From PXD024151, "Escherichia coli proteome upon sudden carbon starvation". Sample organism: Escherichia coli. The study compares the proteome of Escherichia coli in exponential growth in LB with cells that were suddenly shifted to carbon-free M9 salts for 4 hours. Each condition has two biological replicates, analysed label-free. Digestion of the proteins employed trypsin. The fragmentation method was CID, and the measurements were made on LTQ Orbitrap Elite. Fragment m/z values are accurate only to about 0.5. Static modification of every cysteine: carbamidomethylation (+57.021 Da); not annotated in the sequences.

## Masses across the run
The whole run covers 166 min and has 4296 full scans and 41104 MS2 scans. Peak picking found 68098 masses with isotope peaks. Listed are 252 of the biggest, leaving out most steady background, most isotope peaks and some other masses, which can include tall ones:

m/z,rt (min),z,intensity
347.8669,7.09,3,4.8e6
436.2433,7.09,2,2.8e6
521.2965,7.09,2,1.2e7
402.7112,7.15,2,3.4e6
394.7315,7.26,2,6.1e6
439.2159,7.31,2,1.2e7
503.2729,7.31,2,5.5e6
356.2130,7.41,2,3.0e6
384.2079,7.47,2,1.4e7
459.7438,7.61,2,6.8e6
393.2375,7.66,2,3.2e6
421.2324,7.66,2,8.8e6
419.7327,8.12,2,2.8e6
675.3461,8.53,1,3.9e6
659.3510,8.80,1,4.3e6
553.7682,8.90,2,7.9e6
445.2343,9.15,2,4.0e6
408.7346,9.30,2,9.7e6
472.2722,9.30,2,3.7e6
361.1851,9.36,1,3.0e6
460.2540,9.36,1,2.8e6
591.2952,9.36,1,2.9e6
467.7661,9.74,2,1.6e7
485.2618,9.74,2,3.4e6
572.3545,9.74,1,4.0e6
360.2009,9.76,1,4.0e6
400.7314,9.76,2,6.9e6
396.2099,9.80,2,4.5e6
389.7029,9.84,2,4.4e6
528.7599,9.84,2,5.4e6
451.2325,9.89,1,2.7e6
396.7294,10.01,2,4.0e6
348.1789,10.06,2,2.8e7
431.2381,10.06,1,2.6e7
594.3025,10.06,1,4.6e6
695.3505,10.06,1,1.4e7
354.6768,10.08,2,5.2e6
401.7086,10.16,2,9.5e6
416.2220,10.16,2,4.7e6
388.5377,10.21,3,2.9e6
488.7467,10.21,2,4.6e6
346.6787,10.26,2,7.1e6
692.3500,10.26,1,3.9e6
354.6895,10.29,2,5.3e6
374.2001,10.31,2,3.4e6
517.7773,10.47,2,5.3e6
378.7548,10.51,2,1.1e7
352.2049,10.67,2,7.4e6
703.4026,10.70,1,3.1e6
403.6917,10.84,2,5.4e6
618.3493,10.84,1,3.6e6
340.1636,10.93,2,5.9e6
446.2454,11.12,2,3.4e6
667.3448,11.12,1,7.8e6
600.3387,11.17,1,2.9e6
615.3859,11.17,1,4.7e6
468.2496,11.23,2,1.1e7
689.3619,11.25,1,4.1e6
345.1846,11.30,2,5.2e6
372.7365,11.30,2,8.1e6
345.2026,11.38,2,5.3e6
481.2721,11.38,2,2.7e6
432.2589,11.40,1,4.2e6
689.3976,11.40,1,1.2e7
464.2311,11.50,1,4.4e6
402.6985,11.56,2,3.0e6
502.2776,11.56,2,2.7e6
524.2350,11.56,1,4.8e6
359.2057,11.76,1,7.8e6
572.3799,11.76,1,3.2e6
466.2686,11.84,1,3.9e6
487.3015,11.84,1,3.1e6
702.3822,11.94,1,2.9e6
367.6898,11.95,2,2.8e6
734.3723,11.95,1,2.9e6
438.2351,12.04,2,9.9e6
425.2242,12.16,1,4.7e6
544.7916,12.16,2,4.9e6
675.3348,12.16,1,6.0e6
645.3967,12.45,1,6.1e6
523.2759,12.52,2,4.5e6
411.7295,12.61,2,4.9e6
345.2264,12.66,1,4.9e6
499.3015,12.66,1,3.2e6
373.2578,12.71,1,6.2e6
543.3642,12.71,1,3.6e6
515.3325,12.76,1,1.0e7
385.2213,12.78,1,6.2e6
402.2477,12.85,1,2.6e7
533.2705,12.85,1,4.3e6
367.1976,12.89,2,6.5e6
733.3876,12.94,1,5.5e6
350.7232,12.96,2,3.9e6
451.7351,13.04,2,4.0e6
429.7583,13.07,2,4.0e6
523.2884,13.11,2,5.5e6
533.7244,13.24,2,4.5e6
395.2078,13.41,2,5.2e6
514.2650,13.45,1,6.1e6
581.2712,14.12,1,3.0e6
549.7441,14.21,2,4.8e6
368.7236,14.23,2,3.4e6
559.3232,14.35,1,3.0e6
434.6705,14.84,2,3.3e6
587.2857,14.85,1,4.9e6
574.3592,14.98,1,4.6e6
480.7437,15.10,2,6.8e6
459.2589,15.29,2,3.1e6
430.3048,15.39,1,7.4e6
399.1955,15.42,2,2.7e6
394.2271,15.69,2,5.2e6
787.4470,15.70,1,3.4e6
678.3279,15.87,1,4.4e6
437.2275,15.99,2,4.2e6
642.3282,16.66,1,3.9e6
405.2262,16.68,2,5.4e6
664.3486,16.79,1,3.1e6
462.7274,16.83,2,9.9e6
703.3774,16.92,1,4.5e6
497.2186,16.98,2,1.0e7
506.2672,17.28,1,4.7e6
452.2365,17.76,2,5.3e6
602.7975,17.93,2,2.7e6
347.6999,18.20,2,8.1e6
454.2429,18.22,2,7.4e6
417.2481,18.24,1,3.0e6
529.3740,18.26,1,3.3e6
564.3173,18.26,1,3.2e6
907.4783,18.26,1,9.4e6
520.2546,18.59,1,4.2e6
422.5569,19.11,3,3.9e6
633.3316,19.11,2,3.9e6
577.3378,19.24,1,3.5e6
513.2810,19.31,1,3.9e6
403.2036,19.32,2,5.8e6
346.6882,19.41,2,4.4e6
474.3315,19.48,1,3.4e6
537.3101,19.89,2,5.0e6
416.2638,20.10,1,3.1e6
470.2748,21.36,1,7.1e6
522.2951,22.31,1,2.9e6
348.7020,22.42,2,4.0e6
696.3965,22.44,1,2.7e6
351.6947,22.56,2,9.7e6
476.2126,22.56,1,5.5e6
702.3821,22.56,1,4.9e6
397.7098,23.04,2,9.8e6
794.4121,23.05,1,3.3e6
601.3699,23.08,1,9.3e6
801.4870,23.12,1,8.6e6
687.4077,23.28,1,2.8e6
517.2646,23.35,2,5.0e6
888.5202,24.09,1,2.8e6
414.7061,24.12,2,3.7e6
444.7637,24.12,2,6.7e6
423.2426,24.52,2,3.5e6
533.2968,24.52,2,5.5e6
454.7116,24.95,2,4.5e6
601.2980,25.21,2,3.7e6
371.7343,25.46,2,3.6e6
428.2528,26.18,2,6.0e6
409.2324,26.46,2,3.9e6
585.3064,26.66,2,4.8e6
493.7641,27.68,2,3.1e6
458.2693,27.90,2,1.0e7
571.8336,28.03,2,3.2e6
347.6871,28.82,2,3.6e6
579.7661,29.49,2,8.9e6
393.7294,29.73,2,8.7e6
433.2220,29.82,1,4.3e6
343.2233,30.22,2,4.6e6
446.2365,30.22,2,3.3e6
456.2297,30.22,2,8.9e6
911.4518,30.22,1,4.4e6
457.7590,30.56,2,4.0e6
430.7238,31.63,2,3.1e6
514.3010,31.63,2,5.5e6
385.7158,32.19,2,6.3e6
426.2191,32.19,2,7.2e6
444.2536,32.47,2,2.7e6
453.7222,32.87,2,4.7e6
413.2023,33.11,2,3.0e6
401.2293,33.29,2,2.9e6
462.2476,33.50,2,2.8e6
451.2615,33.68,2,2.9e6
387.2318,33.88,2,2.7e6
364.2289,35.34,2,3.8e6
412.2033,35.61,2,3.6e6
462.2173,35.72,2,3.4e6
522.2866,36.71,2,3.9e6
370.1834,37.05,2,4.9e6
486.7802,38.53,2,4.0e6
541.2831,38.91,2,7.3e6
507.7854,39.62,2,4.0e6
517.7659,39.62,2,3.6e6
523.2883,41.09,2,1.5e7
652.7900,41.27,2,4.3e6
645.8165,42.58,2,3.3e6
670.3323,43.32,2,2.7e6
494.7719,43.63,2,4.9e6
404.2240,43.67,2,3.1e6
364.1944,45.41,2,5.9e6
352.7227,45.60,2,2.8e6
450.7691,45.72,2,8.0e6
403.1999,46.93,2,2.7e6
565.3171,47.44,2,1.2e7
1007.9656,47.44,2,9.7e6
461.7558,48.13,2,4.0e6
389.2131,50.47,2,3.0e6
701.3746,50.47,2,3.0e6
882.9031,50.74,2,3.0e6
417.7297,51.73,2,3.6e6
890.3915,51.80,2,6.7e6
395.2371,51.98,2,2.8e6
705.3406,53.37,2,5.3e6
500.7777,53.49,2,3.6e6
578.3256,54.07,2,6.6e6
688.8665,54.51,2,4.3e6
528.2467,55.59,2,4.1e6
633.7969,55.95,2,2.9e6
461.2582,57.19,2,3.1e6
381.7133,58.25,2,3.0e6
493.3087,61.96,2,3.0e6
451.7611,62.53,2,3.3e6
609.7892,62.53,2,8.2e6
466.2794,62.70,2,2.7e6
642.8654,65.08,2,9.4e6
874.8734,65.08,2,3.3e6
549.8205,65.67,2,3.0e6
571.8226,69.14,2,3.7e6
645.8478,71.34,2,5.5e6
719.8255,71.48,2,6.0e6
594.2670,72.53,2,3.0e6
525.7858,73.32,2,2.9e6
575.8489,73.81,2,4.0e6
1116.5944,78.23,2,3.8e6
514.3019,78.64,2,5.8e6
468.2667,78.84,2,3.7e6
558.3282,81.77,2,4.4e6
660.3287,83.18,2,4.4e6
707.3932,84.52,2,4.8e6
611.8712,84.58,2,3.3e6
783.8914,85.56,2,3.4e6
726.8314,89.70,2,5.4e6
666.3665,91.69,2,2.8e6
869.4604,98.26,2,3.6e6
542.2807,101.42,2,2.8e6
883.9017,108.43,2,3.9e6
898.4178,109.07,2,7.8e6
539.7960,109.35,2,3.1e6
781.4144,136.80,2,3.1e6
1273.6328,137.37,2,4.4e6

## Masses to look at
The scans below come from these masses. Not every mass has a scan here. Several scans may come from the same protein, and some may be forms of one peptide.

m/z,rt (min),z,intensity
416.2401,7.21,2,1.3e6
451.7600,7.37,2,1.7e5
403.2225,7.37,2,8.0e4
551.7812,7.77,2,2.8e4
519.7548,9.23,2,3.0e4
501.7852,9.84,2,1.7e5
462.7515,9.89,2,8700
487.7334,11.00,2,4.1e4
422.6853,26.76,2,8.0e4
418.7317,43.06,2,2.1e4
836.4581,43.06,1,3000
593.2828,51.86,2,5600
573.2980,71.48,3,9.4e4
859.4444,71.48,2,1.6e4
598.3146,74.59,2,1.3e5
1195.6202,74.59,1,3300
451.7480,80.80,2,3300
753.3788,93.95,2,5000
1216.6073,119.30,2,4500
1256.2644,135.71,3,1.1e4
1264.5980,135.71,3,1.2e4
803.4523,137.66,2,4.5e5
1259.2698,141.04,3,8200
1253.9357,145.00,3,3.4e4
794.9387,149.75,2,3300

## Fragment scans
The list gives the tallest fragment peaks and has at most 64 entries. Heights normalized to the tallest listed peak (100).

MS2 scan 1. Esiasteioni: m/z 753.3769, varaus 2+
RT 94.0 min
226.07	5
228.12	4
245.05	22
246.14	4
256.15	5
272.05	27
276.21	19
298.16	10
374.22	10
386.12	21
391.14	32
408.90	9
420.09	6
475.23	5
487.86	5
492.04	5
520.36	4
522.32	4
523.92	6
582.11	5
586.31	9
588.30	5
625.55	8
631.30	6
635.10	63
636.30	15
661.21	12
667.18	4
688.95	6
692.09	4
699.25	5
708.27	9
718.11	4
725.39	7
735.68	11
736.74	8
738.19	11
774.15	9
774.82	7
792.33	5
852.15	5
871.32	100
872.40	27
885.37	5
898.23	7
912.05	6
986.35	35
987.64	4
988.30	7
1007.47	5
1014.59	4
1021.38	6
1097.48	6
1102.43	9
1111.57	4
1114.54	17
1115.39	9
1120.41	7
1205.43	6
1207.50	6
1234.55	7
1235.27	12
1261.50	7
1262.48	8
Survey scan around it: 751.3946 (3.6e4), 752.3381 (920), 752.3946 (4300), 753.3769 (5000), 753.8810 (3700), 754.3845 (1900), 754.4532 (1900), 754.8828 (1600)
Matched peaks: 245.05 [b2] | 272.05 [y2] | 374.22 [b3-H2O] | 386.12 [y3] | 586.31 [y5] | 631.30 [y11 2+] | 635.10 [b5] | 636.30 [b5 isotope] | 871.32 [y8] | 872.40 [y8 isotope] | 986.35 [y9] | 1007.47 [b9] | 1097.48 [y10-NH3] | 1102.43 [b10-H2O] | 1114.54 [y10] | 1115.39 [y10 isotope] | 1120.41 [b10] | 1234.55 [b11] | 1261.50 [y11]
Putative peptide: MIFQDPSTSLNPR
Certainty: secure
Next best: none
Source protein: Putrescine export system ATP-binding protein SapF (sapF, P0AAH8)

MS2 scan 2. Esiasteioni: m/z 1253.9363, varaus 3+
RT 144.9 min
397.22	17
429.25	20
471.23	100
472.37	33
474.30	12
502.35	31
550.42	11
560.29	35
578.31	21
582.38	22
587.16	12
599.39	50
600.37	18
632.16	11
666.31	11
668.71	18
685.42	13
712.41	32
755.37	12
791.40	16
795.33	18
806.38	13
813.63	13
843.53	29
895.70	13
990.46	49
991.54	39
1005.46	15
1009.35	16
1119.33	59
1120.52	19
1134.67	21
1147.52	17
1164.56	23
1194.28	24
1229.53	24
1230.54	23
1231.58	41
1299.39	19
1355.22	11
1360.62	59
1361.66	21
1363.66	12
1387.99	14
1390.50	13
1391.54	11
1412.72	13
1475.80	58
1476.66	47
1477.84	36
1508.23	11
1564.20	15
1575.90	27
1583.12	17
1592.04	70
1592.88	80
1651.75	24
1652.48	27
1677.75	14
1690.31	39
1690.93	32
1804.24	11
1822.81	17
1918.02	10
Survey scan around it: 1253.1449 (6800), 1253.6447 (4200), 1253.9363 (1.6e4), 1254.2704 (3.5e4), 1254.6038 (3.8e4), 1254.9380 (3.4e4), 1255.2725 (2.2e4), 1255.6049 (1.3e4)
Matched peaks: 471.23 [y5] | 472.37 [y5 isotope] | 560.29 [y10 2+ or b5-H2O] | 578.31 [b5] | 582.38 [y6-NH3] | 599.39 [y6] | 600.37 [y6 isotope] | 712.41 [y7] | 806.38 [b7] | 843.53 [y8] | 990.46 [y9] | 991.54 [y9 isotope] | 1119.33 [y10] | 1120.52 [y10 isotope] | 1147.52 [b10-NH3 or y21-H2O 2+] | 1164.56 [b10] | 1229.53 [y11-H2O] | 1230.54 [y11-H2O isotope] | 1355.22 [y25 2+] | 1360.62 [y12] | 1361.66 [y12 isotope] | 1363.66 [a12] | 1475.80 [y13] | 1476.66 [y13 isotope] | 1592.04 [y29 2+] | 1690.31 [y31 2+] | 1918.02 [y17]
Putative peptide: YSMPVPMMNIINGGEHADNNVDIQEFMIQPVGAK
Certainty: probable
Next best: none
Source protein: Enolase (eno, P0A6Q1)

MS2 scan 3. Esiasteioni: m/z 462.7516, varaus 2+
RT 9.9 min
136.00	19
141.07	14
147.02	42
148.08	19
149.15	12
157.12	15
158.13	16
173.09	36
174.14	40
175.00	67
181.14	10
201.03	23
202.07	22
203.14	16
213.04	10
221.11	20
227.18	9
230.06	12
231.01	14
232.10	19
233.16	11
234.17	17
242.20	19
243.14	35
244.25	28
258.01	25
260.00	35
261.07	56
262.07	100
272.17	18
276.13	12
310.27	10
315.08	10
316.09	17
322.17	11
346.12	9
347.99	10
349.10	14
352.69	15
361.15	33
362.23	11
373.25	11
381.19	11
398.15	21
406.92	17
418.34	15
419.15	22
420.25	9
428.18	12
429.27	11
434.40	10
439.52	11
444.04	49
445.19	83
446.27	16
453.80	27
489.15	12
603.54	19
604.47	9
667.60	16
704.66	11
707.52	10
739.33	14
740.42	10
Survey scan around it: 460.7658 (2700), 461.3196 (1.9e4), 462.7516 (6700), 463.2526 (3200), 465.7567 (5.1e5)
Matched peaks: 157.12 [y1-H2O] | 175.00 [y1] | 221.11 [b2] | 262.07 [y2] | 322.17 [b3] | 361.15 [y3] | 362.23 [y3 isotope] | 419.15 [b4-NH3] | 453.80 [parent-H2O 2+] | 489.15 [y4]
Putative peptide: YGTNKVSR
Certainty: secure
Next best: none
Source protein: Glutamate synthase [NADPH] large chain (gltB, P09831)

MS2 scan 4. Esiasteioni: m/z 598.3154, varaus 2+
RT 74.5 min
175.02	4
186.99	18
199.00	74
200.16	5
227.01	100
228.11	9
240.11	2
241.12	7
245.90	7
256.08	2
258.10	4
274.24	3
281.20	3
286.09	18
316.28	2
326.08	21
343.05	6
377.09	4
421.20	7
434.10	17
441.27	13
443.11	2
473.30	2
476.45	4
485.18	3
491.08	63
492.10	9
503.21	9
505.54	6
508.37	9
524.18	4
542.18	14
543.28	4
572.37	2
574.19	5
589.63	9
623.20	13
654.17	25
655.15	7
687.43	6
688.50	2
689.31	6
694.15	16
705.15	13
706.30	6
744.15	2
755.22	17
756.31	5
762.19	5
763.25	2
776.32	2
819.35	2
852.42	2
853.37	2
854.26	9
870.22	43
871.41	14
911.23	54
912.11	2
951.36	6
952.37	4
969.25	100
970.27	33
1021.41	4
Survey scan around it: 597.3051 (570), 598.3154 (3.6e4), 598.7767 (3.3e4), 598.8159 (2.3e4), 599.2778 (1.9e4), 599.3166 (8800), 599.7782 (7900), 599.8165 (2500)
Matched peaks: 175.02 [y1] | 199.00 [a2] | 227.01 [b2] | 326.08 [b3] | 377.09 [y3] | 434.10 [y4] | 441.27 [b4] | 485.18 [y9 2+] | 491.08 [y5] | 492.10 [y5 isotope] | 524.18 [b5-H2O] | 542.18 [b5] | 543.28 [b5 isotope] | 654.17 [y6] | 655.15 [y6 isotope] | 705.15 [b6] | 706.30 [b6 isotope] | 744.15 [b7-H2O] | 755.22 [y7] | 756.31 [y7 isotope] | 762.19 [b7] | 763.25 [b7 isotope] | 819.35 [b8] | 870.22 [y8] | 871.41 [y8 isotope] | 951.36 [y9-H2O] | 969.25 [y9] | 970.27 [y9 isotope] | 1021.41 [b10]
Putative peptide: IIVDTYGGMAR
Certainty: secure
Next best: none
Source protein: S-adenosylmethionine synthase (metK, P0A819)

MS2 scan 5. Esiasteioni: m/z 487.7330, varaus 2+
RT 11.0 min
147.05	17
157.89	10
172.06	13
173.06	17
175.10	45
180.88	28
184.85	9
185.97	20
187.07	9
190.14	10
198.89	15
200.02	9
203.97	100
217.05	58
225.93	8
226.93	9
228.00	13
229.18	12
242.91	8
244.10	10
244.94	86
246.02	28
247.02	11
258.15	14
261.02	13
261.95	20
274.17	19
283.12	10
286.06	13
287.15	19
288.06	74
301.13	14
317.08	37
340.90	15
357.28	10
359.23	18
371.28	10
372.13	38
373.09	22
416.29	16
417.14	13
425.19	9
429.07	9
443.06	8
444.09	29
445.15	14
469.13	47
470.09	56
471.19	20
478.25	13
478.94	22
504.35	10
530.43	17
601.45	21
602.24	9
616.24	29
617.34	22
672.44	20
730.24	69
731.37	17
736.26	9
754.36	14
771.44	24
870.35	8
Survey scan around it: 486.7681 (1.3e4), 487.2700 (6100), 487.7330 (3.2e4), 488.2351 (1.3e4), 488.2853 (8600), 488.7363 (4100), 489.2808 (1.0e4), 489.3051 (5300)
Matched peaks: 147.05 [y1] | 185.97 [y2-H2O] | 203.97 [y2] | 217.05 [a2] | 226.93 [b2-H2O] | 244.94 [b2] | 317.08 [y3] | 340.90 [b3-H2O] | 445.15 [y4] | 616.24 [y6] | 730.24 [y7] | 731.37 [y7 isotope]
Putative peptide: DENGNQIGK
Certainty: secure
Next best: none
Source protein: Uncharacterized protein YffS (yffS, P76550)

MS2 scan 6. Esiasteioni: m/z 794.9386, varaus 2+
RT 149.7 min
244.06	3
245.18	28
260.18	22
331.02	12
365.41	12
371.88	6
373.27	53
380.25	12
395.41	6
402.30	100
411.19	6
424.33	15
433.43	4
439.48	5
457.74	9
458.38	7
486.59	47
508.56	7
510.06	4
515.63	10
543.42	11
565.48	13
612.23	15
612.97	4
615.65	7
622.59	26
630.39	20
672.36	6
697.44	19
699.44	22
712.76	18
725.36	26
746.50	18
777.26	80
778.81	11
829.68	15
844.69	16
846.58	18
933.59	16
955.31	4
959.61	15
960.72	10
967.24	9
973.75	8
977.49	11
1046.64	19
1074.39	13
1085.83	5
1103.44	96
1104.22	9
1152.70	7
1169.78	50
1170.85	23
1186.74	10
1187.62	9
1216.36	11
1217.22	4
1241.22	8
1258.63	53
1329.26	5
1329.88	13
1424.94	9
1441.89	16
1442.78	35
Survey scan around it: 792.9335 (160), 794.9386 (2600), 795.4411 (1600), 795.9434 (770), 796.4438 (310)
Matched peaks: 245.18 [b2] | 260.18 [y2] | 373.27 [b3] | 402.30 [y4] | 458.38 [a4] | 543.42 [b5] | 630.39 [b6] | 725.36 [b7-H2O] | 846.58 [y8] | 959.61 [y9] | 960.72 [y9 isotope] | 1046.64 [y10] | 1085.83 [y11-H2O] | 1258.63 [b12] | 1329.88 [b13] | 1441.89 [y14] | 1442.78 [b14]
Putative peptide: FN[Ammonia-loss]QIGSLTETLAAIK
Certainty: uncertain
Next best: FNQ[Ammonia-loss]IGSLTETLAAIK [outside chance]
Too few site-determining ions to place the modification firmly.
Source protein: Enolase (eno, P0A6Q1), if the peptide is right

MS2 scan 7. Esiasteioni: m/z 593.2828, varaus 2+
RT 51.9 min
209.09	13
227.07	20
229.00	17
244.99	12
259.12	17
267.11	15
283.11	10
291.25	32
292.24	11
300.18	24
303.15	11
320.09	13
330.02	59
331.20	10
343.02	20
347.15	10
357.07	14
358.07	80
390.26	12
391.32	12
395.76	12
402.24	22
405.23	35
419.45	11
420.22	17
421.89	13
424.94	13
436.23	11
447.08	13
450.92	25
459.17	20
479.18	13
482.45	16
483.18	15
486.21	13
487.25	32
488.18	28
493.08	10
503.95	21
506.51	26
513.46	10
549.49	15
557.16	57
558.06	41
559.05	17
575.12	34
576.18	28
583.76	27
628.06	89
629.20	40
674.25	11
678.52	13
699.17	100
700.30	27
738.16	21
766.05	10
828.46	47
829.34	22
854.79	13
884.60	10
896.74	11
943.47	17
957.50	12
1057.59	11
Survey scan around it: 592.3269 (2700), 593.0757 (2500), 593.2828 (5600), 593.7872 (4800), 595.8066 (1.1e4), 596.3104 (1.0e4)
Matched peaks: 259.12 [b2] | 291.25 [y3] | 330.02 [a3] | 358.07 [b3] | 420.22 [y4] | 459.17 [a4] | 487.25 [b4] | 557.16 [y5] | 628.06 [y6] | 699.17 [y7] | 700.30 [y7 isotope] | 828.46 [y8] | 829.34 [y8 isotope]
Putative peptide: [Gln->pyro-Glu]-QFVEAAHESGK
Certainty: secure
Next best: none
Source protein: Uncharacterized oxidoreductase YgjR (ygjR, P42599)

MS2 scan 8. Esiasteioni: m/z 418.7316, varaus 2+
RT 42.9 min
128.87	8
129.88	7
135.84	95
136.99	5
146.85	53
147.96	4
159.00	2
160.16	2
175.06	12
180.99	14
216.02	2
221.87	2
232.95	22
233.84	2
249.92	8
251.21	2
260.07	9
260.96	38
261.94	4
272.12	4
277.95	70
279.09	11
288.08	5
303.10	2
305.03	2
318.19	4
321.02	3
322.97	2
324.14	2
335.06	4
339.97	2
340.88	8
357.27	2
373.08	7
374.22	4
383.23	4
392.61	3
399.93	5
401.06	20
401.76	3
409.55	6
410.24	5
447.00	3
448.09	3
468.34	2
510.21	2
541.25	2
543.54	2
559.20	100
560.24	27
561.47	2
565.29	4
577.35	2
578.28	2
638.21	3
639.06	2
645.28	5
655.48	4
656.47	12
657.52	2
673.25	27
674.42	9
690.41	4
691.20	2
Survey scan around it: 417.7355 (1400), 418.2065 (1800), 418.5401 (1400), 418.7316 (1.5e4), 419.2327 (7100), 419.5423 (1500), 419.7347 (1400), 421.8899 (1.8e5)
Matched peaks: 146.85 [y1] | 249.92 [a2] | 260.07 [y2] | 260.96 [b2-NH3] | 277.95 [b2] | 335.06 [b3] | 373.08 [y3] | 447.00 [b4-NH3] | 541.25 [y5-H2O] | 559.20 [y5] | 560.24 [y5 isotope] | 673.25 [y6] | 674.42 [y6 isotope]
Putative peptide: YNGELIK
Certainty: secure
Next best: none
Source protein: Vitamin B12 transporter BtuB (btuB, P06129)

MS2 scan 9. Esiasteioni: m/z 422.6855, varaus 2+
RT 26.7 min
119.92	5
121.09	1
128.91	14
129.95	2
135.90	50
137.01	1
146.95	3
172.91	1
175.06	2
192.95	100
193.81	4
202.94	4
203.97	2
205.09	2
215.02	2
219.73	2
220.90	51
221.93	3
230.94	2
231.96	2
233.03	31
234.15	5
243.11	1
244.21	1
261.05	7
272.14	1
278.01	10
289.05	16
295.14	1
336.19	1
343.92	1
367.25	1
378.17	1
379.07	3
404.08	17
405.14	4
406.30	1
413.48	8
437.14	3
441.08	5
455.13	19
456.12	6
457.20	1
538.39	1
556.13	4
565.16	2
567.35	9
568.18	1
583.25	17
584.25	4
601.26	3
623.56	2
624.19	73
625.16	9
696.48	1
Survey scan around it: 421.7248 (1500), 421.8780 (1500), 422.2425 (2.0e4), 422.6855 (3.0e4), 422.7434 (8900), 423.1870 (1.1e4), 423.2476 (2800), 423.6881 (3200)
Matched peaks: 135.90 [immonium Y] | 192.95 [a2] | 202.94 [b2-H2O] | 220.90 [b2] | 278.01 [b3] | 289.05 [y2] | 404.08 [y3] | 405.14 [y3 isotope] | 413.48 [parent-H2O 2+] | 441.08 [b4] | 556.13 [b5] | 567.35 [y4] | 568.18 [y4 isotope] | 624.19 [y5] | 625.16 [y5 isotope]
Putative peptide: GYGYDNR
Certainty: secure
Next best: none
Source protein: Vitamin B12 transporter BtuB (btuB, P06129)

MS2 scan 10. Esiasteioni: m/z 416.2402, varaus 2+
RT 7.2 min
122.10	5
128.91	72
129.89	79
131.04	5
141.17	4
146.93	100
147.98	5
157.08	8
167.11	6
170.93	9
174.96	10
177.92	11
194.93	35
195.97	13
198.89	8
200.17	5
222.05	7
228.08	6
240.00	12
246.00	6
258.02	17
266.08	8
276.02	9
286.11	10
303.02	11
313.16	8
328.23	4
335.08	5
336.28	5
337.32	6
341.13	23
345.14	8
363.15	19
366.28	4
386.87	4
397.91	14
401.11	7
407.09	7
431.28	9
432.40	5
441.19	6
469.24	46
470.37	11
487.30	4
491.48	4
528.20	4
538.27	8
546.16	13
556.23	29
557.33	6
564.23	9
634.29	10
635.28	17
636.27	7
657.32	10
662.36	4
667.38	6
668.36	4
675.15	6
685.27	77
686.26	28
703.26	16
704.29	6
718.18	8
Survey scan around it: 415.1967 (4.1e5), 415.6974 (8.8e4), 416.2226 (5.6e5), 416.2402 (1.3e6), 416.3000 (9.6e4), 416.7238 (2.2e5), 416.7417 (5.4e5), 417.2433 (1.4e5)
Matched peaks: 128.91 [a1 or y1-H2O] | 146.93 [y1] | 228.08 [b2] | 246.00 [y4 2+] | 258.02 [y2-H2O] | 276.02 [y2] | 313.16 [a3] | 341.13 [b3] | 345.14 [y3-H2O] | 363.15 [y3] | 441.19 [a4] | 469.24 [b4] | 470.37 [b4 isotope] | 528.20 [a5] | 538.27 [b5-H2O] | 556.23 [b5] | 557.33 [b5 isotope] | 657.32 [a6 or y6-H2O] | 685.27 [b6] | 686.26 [b6 isotope]
Putative peptide: RAIQSEK
Certainty: secure
Next best: none
Source protein: Small ribosomal subunit protein bS20 (rpsT, P0A7U9)

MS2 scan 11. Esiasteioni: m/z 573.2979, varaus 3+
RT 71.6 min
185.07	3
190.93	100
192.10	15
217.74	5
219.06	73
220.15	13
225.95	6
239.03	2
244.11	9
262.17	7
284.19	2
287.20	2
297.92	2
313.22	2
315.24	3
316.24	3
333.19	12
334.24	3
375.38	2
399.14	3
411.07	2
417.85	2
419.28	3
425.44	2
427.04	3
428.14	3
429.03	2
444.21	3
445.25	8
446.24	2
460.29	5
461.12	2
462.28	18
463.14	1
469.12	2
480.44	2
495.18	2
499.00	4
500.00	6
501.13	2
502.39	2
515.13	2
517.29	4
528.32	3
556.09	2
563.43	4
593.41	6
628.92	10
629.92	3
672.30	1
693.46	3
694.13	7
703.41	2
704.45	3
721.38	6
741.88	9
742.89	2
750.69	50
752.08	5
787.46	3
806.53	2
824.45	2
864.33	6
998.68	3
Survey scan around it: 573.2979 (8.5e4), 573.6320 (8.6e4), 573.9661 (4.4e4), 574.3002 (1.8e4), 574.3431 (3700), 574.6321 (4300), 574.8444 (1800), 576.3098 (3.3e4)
Matched peaks: 190.93 [a2] | 219.06 [b2] | 315.24 [b3-H2O] | 333.19 [b3] | 444.21 [b4-H2O] | 445.25 [b4-NH3] | 446.24 [b4-NH3 isotope] | 462.28 [b4] | 463.14 [b4 isotope] | 563.43 [y10 2+] | 593.41 [b5] | 628.92 [y11 2+] | 721.38 [b6] | 750.69 [y13 2+] | 787.46 [y7]
Putative peptide: AFNEMQPIVDRQAAK
Certainty: secure
Next best: none
Source protein: Small ribosomal subunit protein bS20 (rpsT, P0A7U9)

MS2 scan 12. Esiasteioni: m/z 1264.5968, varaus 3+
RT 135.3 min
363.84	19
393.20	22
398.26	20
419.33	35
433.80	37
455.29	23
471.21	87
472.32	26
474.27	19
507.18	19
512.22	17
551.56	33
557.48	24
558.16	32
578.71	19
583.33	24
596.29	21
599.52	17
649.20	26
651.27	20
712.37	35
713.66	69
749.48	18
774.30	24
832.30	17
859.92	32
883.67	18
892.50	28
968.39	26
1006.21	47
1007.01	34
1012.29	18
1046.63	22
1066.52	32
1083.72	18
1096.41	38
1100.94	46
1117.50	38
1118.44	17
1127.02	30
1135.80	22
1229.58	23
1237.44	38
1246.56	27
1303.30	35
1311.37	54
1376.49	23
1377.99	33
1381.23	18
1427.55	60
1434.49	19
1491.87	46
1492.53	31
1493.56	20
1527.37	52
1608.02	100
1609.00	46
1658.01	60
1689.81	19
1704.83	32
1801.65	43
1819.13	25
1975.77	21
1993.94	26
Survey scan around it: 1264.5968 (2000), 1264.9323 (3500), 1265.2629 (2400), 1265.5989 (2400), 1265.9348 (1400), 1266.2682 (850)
Against scan 2, the neutral mass is about 31.98 Da heavier. The peaks in common include scan 2's y5, y6 and y7. Shifted by that mass, divided by the ion's charge: that scan's y29 2+ to 1608.02.
Matched peaks: 471.21 [y5] | 472.32 [y5 isotope] | 599.52 [y6] | 712.37 [y7] | 1006.21 [y9] | 1007.01 [y9 isotope] | 1135.80 [y20 2+ or y10] | 1246.56 [y11-NH3] | 1376.49 [y12] | 1491.87 [y13] | 1608.02 [y29 2+] | 1704.83 [y15]
Putative peptide: YSMPVPMM[Oxidation]NIINGGEHADNNVDIQEFM[Oxidation]IQPVGAK
Certainty: favoured
Next best: YSMPVPM[Oxidation]MNIINGGEHADNNVDIQEFM[Oxidation]IQPVGAK [outside chance]
Too few site-determining ions to place the modification firmly.
Source protein: Enolase (eno, P0A6Q1)

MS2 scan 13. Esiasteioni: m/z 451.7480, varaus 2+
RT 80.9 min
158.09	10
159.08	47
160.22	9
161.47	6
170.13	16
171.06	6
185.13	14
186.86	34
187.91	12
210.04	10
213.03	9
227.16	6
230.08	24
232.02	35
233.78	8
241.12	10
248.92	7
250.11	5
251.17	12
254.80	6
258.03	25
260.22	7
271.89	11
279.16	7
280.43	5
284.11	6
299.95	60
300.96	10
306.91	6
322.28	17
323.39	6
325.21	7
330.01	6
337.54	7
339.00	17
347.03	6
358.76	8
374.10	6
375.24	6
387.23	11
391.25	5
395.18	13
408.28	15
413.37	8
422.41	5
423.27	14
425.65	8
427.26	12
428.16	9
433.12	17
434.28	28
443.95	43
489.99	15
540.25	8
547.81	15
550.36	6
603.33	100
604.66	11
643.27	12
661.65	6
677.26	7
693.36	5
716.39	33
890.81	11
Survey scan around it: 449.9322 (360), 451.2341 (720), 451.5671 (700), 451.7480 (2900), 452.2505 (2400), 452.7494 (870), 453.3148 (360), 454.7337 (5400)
Matched peaks: 159.08 [a2] | 186.86 [b2] | 260.22 [y2] | 271.89 [a3] | 299.95 [b3] | 358.76 [y6 2+] | 395.18 [b4-H2O] | 489.99 [y4] | 603.33 [y5] | 643.27 [b6] | 716.39 [y6]
Putative peptide: DAIIDDLK
Certainty: secure
Next best: none
Source protein: Uncharacterized protein YffS (yffS, P76550)

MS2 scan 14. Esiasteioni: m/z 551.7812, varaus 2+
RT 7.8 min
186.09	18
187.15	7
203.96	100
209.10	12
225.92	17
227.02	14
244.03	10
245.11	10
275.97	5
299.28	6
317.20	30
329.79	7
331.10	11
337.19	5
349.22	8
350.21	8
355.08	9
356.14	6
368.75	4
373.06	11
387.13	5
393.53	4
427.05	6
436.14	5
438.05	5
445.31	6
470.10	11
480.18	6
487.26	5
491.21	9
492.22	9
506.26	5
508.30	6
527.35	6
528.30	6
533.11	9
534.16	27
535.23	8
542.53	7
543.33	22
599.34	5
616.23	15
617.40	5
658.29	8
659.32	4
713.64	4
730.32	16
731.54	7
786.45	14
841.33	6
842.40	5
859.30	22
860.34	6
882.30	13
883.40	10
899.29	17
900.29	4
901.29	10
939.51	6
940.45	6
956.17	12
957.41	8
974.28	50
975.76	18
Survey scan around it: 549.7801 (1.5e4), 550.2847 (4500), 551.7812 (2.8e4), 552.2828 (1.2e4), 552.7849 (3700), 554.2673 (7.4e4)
Against scan 5, this peptide measures about 128.10 Da heavier. Recurring here: scan 5's y2, y3, y4, y6 and y7. Moved by the same mass: scan 5's b2 to 373.06 (b3 here).
Matched peaks: 186.09 [y2-H2O] | 203.96 [y2] | 225.92 [b2-H2O] | 244.03 [b2] | 317.20 [y3] | 355.08 [b3-H2O] | 373.06 [b3] | 445.31 [y4] | 470.10 [b4-NH3] | 487.26 [b4] | 616.23 [y6] | 617.40 [y6 isotope] | 658.29 [b6] | 730.32 [y7] | 841.33 [y8-H2O] | 859.30 [y8] | 860.34 [y8 isotope] | 882.30 [b8-NH3] | 899.29 [b8] | 900.29 [b8 isotope] | 974.28 [y9]
Putative peptide: KDENGNQIGK
Certainty: secure
Next best: none
Source protein: Uncharacterized protein YffS (yffS, P76550)

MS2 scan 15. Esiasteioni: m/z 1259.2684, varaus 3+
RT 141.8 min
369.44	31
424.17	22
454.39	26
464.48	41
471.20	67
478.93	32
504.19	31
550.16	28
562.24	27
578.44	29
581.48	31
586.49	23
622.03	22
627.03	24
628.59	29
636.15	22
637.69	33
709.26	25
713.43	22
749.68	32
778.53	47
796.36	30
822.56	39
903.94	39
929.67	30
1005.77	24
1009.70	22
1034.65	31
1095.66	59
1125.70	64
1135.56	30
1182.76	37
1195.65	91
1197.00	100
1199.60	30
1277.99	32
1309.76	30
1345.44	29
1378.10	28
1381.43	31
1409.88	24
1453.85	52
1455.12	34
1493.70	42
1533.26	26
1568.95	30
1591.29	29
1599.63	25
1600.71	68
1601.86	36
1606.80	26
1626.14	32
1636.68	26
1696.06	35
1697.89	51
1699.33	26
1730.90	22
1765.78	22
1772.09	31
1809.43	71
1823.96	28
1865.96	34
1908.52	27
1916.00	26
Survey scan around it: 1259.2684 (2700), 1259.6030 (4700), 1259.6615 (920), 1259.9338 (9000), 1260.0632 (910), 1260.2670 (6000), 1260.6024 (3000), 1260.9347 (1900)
Compared with scan 2, the neutral mass is about 16.00 Da heavier. Recurring here: scan 2's b5 and y5. Shifted by that mass, divided by the ion's charge: scan 2's y10 to 1135.56, y29 2+ to 1599.63, y31 2+ to 1697.89.
Matched peaks: 471.20 [y5] | 478.93 [b4] | 550.16 [a5] | 578.44 [b5] | 1034.65 [y28 3+] | 1135.56 [y10] | 1599.63 [y29 2+] | 1697.89 [y31 2+]
Putative peptide: YSMPVPMMNIINGGEHADNNVDIQEFM[Oxidation]IQPVGAK
Certainty: probable
Next best: none
Source protein: Enolase (eno, P0A6Q1)

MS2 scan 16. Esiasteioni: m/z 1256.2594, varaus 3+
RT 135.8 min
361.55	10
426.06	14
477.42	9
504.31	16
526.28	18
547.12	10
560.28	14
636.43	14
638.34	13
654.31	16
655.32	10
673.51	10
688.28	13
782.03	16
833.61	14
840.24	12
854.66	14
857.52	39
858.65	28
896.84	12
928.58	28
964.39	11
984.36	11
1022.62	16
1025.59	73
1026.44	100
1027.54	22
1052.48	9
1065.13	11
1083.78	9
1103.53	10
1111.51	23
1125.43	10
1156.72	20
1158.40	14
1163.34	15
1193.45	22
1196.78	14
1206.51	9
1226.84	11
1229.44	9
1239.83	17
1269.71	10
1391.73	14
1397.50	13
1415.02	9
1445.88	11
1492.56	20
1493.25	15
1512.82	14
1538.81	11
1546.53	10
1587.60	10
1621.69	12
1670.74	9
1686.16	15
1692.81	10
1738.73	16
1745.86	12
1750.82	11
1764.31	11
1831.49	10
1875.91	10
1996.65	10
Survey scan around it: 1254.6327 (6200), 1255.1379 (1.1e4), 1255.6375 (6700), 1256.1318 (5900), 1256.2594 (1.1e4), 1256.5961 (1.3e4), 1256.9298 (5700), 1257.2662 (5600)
Matched peaks: 526.28 [b5] | 654.31 [b6] | 857.52 [y7] | 928.58 [y8] | 1025.59 [y9] | 1111.51 [a12 or y20 2+] | 1156.72 [y10] | 1269.71 [y11] | 1493.25 [y27 2+] | 1621.69 [y30 2+] | 1686.16 [y31 2+] | 1692.81 [b32 2+]
Putative peptide: ADPLEQGAGDQGLM[Oxidation]FGYATN[Deamidated]ETDVLMPAPITYAHR
Certainty: uncertain
Next best: ADPLEQGAGDQ[Deamidated]GLM[Oxidation]FGYATNETDVLMPAPITYAHR [outside chance]; ADPLEQ[Deamidated]GAGDQGLM[Oxidation]FGYATNETDVLMPAPITYAHR [outside chance]
Too few site-determining ions to place the modification firmly.
Source protein: S-adenosylmethionine synthase (metK, P0A819), if the peptide is right

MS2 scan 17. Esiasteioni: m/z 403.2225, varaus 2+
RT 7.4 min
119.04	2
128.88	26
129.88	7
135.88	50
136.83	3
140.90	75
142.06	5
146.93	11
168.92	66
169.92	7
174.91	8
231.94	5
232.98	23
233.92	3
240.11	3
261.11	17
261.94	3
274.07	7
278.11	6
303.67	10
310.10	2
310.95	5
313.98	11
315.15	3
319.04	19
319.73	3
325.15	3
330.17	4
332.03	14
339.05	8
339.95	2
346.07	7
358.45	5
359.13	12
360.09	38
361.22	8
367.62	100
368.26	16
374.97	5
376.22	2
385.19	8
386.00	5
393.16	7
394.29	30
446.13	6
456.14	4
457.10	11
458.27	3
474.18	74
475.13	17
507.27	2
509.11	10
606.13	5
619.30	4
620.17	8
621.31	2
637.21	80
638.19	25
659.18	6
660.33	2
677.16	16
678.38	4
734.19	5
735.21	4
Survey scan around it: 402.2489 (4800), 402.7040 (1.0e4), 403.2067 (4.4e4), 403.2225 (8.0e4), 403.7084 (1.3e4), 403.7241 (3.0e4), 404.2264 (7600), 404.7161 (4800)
Matched peaks: 128.88 [y1-H2O] | 135.88 [immonium Y] | 140.90 [a2] | 146.93 [y1] | 168.92 [b2] | 313.98 [b3-H2O] | 319.04 [y5 2+] | 332.03 [b3] | 360.09 [y3] | 361.22 [y3 isotope] | 367.62 [y6 2+] | 394.29 [parent-H2O 2+] | 446.13 [b4] | 456.14 [y4-H2O] | 457.10 [y4-NH3] | 458.27 [y4-NH3 isotope] | 474.18 [y4] | 475.13 [y4 isotope] | 620.17 [y5-NH3] | 621.31 [y5-NH3 isotope] | 637.21 [y5] | 638.19 [y5 isotope] | 659.18 [b6] | 660.33 [b6 isotope] | 734.19 [y6]
Putative peptide: APYNGRK
Certainty: secure
Next best: none
Source protein: Enolase (eno, P0A6Q1)

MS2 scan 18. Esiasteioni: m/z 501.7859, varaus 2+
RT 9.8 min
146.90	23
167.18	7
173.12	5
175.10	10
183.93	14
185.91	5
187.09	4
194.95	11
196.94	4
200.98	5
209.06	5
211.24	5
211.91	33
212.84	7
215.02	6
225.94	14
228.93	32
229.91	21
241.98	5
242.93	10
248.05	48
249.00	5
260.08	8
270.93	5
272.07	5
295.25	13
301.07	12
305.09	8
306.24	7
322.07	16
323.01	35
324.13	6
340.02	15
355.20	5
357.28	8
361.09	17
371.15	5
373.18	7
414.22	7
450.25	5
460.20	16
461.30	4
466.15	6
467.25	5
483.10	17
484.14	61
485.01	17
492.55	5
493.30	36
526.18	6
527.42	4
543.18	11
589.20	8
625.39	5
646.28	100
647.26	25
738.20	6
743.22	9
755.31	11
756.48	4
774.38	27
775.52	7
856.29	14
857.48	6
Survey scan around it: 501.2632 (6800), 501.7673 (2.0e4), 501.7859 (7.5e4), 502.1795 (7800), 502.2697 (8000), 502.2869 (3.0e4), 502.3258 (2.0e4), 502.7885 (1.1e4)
Matched peaks: 146.90 [y1] | 200.98 [a2] | 211.91 [b2-NH3] | 228.93 [b2] | 248.05 [y2] | 295.25 [y5 2+] | 340.02 [b3-NH3] | 361.09 [y3] | 414.22 [b4] | 460.20 [y4] | 461.30 [y4 isotope] | 526.18 [b5-NH3] | 543.18 [b5] | 589.20 [y5] | 646.28 [y6] | 647.26 [y6 isotope] | 738.20 [b7-NH3] | 755.31 [b7] | 756.48 [b7 isotope] | 774.38 [y7] | 775.52 [y7 isotope] | 856.29 [b8] | 857.48 [b8 isotope]
Putative peptide: NNKGEVITK
Certainty: secure
Next best: none
Source protein: Uncharacterized protein YffS (yffS, P76550)

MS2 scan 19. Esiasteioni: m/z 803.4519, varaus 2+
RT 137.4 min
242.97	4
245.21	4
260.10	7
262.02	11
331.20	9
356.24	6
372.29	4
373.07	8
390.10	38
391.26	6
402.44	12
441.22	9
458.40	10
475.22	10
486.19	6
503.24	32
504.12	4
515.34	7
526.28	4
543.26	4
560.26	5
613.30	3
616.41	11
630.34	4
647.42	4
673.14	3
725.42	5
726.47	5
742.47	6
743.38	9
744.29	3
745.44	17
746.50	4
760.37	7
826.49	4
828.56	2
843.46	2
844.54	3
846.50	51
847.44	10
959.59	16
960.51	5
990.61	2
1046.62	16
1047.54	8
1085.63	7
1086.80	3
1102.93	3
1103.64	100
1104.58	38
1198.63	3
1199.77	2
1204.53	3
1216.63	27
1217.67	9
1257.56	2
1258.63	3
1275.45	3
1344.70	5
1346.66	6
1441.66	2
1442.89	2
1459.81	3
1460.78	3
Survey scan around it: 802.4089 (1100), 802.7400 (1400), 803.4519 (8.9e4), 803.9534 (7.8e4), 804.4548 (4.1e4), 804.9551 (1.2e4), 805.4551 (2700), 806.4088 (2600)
Matched peaks: 245.21 [b2-NH3] | 260.10 [y2] | 262.02 [b2] | 331.20 [y3] | 372.29 [b3-H2O] | 373.07 [b3-NH3] | 390.10 [b3] | 391.26 [b3 isotope] | 402.44 [y4] | 475.22 [a4] | 486.19 [b4-NH3] | 503.24 [b4] | 504.12 [b4 isotope] | 515.34 [y5] | 543.26 [b5-NH3] | 560.26 [b5] | 616.41 [y6] | 630.34 [b6-NH3] | 647.42 [b6] | 742.47 [b7-H2O] | 743.38 [b7-NH3] | 744.29 [b7-NH3 isotope] | 745.44 [y7] | 746.50 [y7 isotope] | 760.37 [b7] | 828.56 [y8-H2O] | 843.46 [b8-H2O] | 844.54 [b8-NH3] | 846.50 [y8] | 847.44 [y8 isotope] | 959.59 [y9] | 960.51 [y9 isotope] | 990.61 [b9] | 1046.62 [y10] | 1047.54 [y10 isotope] | 1085.63 [y11-H2O] | 1086.80 [y11-H2O isotope] | 1103.64 [y11] | 1104.58 [y11 isotope] | 1198.63 [y12-H2O] | 1204.53 [b11] | 1216.63 [y12] | 1217.67 [y12 isotope] | 1257.56 [b12-H2O] | 1258.63 [b12-NH3] | 1344.70 [y13] | 1346.66 [b13] | 1459.81 [b14] | 1460.78 [b14 isotope]
Putative peptide: FNQIGSLTETLAAIK
Certainty: secure
Next best: none
Source protein: Enolase (eno, P0A6Q1)

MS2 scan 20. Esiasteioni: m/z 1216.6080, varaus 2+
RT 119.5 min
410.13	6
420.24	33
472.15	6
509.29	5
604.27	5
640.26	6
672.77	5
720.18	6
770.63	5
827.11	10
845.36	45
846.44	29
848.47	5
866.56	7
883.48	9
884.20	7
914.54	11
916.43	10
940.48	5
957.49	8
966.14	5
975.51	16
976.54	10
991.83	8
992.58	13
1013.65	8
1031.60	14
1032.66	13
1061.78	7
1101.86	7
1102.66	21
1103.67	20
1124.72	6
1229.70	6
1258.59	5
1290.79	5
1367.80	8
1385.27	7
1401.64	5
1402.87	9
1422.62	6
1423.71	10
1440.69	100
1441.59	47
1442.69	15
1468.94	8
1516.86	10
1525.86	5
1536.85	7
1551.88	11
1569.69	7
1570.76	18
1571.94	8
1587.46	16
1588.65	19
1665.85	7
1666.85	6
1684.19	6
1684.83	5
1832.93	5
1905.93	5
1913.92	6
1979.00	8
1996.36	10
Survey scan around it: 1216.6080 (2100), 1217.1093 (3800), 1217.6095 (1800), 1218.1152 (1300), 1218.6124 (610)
Matched peaks: 420.24 [y3] | 845.36 [y7] | 916.43 [y8] | 957.49 [y17-H2O 2+] | 975.51 [b8-NH3] | 976.54 [b8-NH3 isotope] | 992.58 [b8] | 1013.65 [y9-H2O] | 1031.60 [y9] | 1102.66 [y10] | 1401.64 [b12] | 1422.62 [y13-H2O] | 1423.71 [y13-NH3] | 1440.69 [y13] | 1441.59 [y13 isotope] | 1516.86 [b13] | 1551.88 [y14-H2O] | 1570.76 [b14-NH3] | 1571.94 [b14-NH3 isotope] | 1665.85 [y15-H2O] | 1684.83 [b15]
Putative peptide: LINCTFNEPQLADAPQTVSWK
Certainty: secure
Next best: none
Source protein: Ribosomal RNA large subunit methyltransferase G (rlmG, P42596)

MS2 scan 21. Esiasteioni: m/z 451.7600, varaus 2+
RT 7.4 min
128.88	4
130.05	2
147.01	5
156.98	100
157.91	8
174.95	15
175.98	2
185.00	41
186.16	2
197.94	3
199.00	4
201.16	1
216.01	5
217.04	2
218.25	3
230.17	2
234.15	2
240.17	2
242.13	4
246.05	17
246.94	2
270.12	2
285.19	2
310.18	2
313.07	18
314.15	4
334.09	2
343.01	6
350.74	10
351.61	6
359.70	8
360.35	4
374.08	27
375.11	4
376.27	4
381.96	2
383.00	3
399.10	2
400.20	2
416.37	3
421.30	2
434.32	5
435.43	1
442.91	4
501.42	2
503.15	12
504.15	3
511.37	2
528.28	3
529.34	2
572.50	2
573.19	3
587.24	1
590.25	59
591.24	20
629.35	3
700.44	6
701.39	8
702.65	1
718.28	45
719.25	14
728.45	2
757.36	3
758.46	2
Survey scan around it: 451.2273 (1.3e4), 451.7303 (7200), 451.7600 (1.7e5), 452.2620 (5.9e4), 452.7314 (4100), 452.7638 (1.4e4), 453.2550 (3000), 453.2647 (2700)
Matched peaks: 156.98 [a2] | 174.95 [y1] | 185.00 [b2] | 246.05 [y2] | 313.07 [b3] | 350.74 [y6-H2O 2+] | 359.70 [y6 2+] | 374.08 [y3] | 375.11 [y3 isotope] | 383.00 [b4-NH3] | 503.15 [y4] | 504.15 [y4 isotope] | 573.19 [y5-NH3] | 590.25 [y5] | 591.24 [y5 isotope] | 718.28 [y6] | 719.25 [y6 isotope]
Putative peptide: AIQSEKAR
Certainty: secure
Next best: none
Source protein: Small ribosomal subunit protein bS20 (rpsT, P0A7U9)

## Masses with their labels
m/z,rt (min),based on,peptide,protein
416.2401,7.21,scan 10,RAIQSEK,rpsT
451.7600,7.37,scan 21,AIQSEKAR,rpsT
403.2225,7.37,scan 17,APYNGRK,eno
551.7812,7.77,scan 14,KDENGNQIGK,yffS
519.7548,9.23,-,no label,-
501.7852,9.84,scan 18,NNKGEVITK,yffS
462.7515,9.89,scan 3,YGTNKVSR,gltB
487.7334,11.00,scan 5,DENGNQIGK,yffS
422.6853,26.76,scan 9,GYGYDNR,btuB
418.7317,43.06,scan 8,YNGELIK,btuB
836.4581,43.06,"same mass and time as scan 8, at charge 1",YNGELIK,btuB
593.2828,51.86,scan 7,[Gln->pyro-Glu]-QFVEAAHESGK,ygjR
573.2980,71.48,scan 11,AFNEMQPIVDRQAAK,rpsT
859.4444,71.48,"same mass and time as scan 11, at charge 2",AFNEMQPIVDRQAAK,rpsT
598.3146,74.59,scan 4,IIVDTYGGMAR,metK
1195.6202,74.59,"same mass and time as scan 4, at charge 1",IIVDTYGGMAR,metK
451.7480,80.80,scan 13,DAIIDDLK,yffS
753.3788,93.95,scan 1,MIFQDPSTSLNPR,sapF
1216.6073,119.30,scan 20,LINCTFNEPQLADAPQTVSWK,rlmG
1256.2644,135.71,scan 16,ADPLEQGAGDQGLM[Oxidation]FGYATN[Deamidated]ETDVLMPAPITYAHR (only a guess),"metK, if the peptide is right"
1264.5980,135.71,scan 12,YSMPVPMM[Oxidation]NIINGGEHADNNVDIQEFM[Oxidation]IQPVGAK (site uncertain),eno
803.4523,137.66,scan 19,FNQIGSLTETLAAIK,eno
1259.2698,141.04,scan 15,YSMPVPMMNIINGGEHADNNVDIQEFM[Oxidation]IQPVGAK,eno
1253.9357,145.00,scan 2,YSMPVPMMNIINGGEHADNNVDIQEFMIQPVGAK,eno
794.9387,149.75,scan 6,FN[Ammonia-loss]QIGSLTETLAAIK (uncertain),"eno, if the peptide is right"

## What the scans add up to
- Scans 2, 12, 15, 17 and 19: 3 peptides of Enolase (eno, P0A6Q1). These scans cover residues 144-177, 343-357 and 420-426 of its 432 residues. Scan 6 may belong here too.
- Scans 5, 13, 14 and 18: 4 peptides of Uncharacterized protein YffS (yffS, P76550). These scans cover residues 43-51, 110-117 and 239-248 of its 269 residues.
- Scans 8 and 9: 2 peptides of Vitamin B12 transporter BtuB (btuB, P06129). These scans cover residues 240-246 and 276-282 of its 614 residues.
- Scans 10, 11 and 21: 3 peptides of Small ribosomal subunit protein bS20 (rpsT, P0A7U9). These scans cover residues 10-18 and 50-64 of its 87 residues.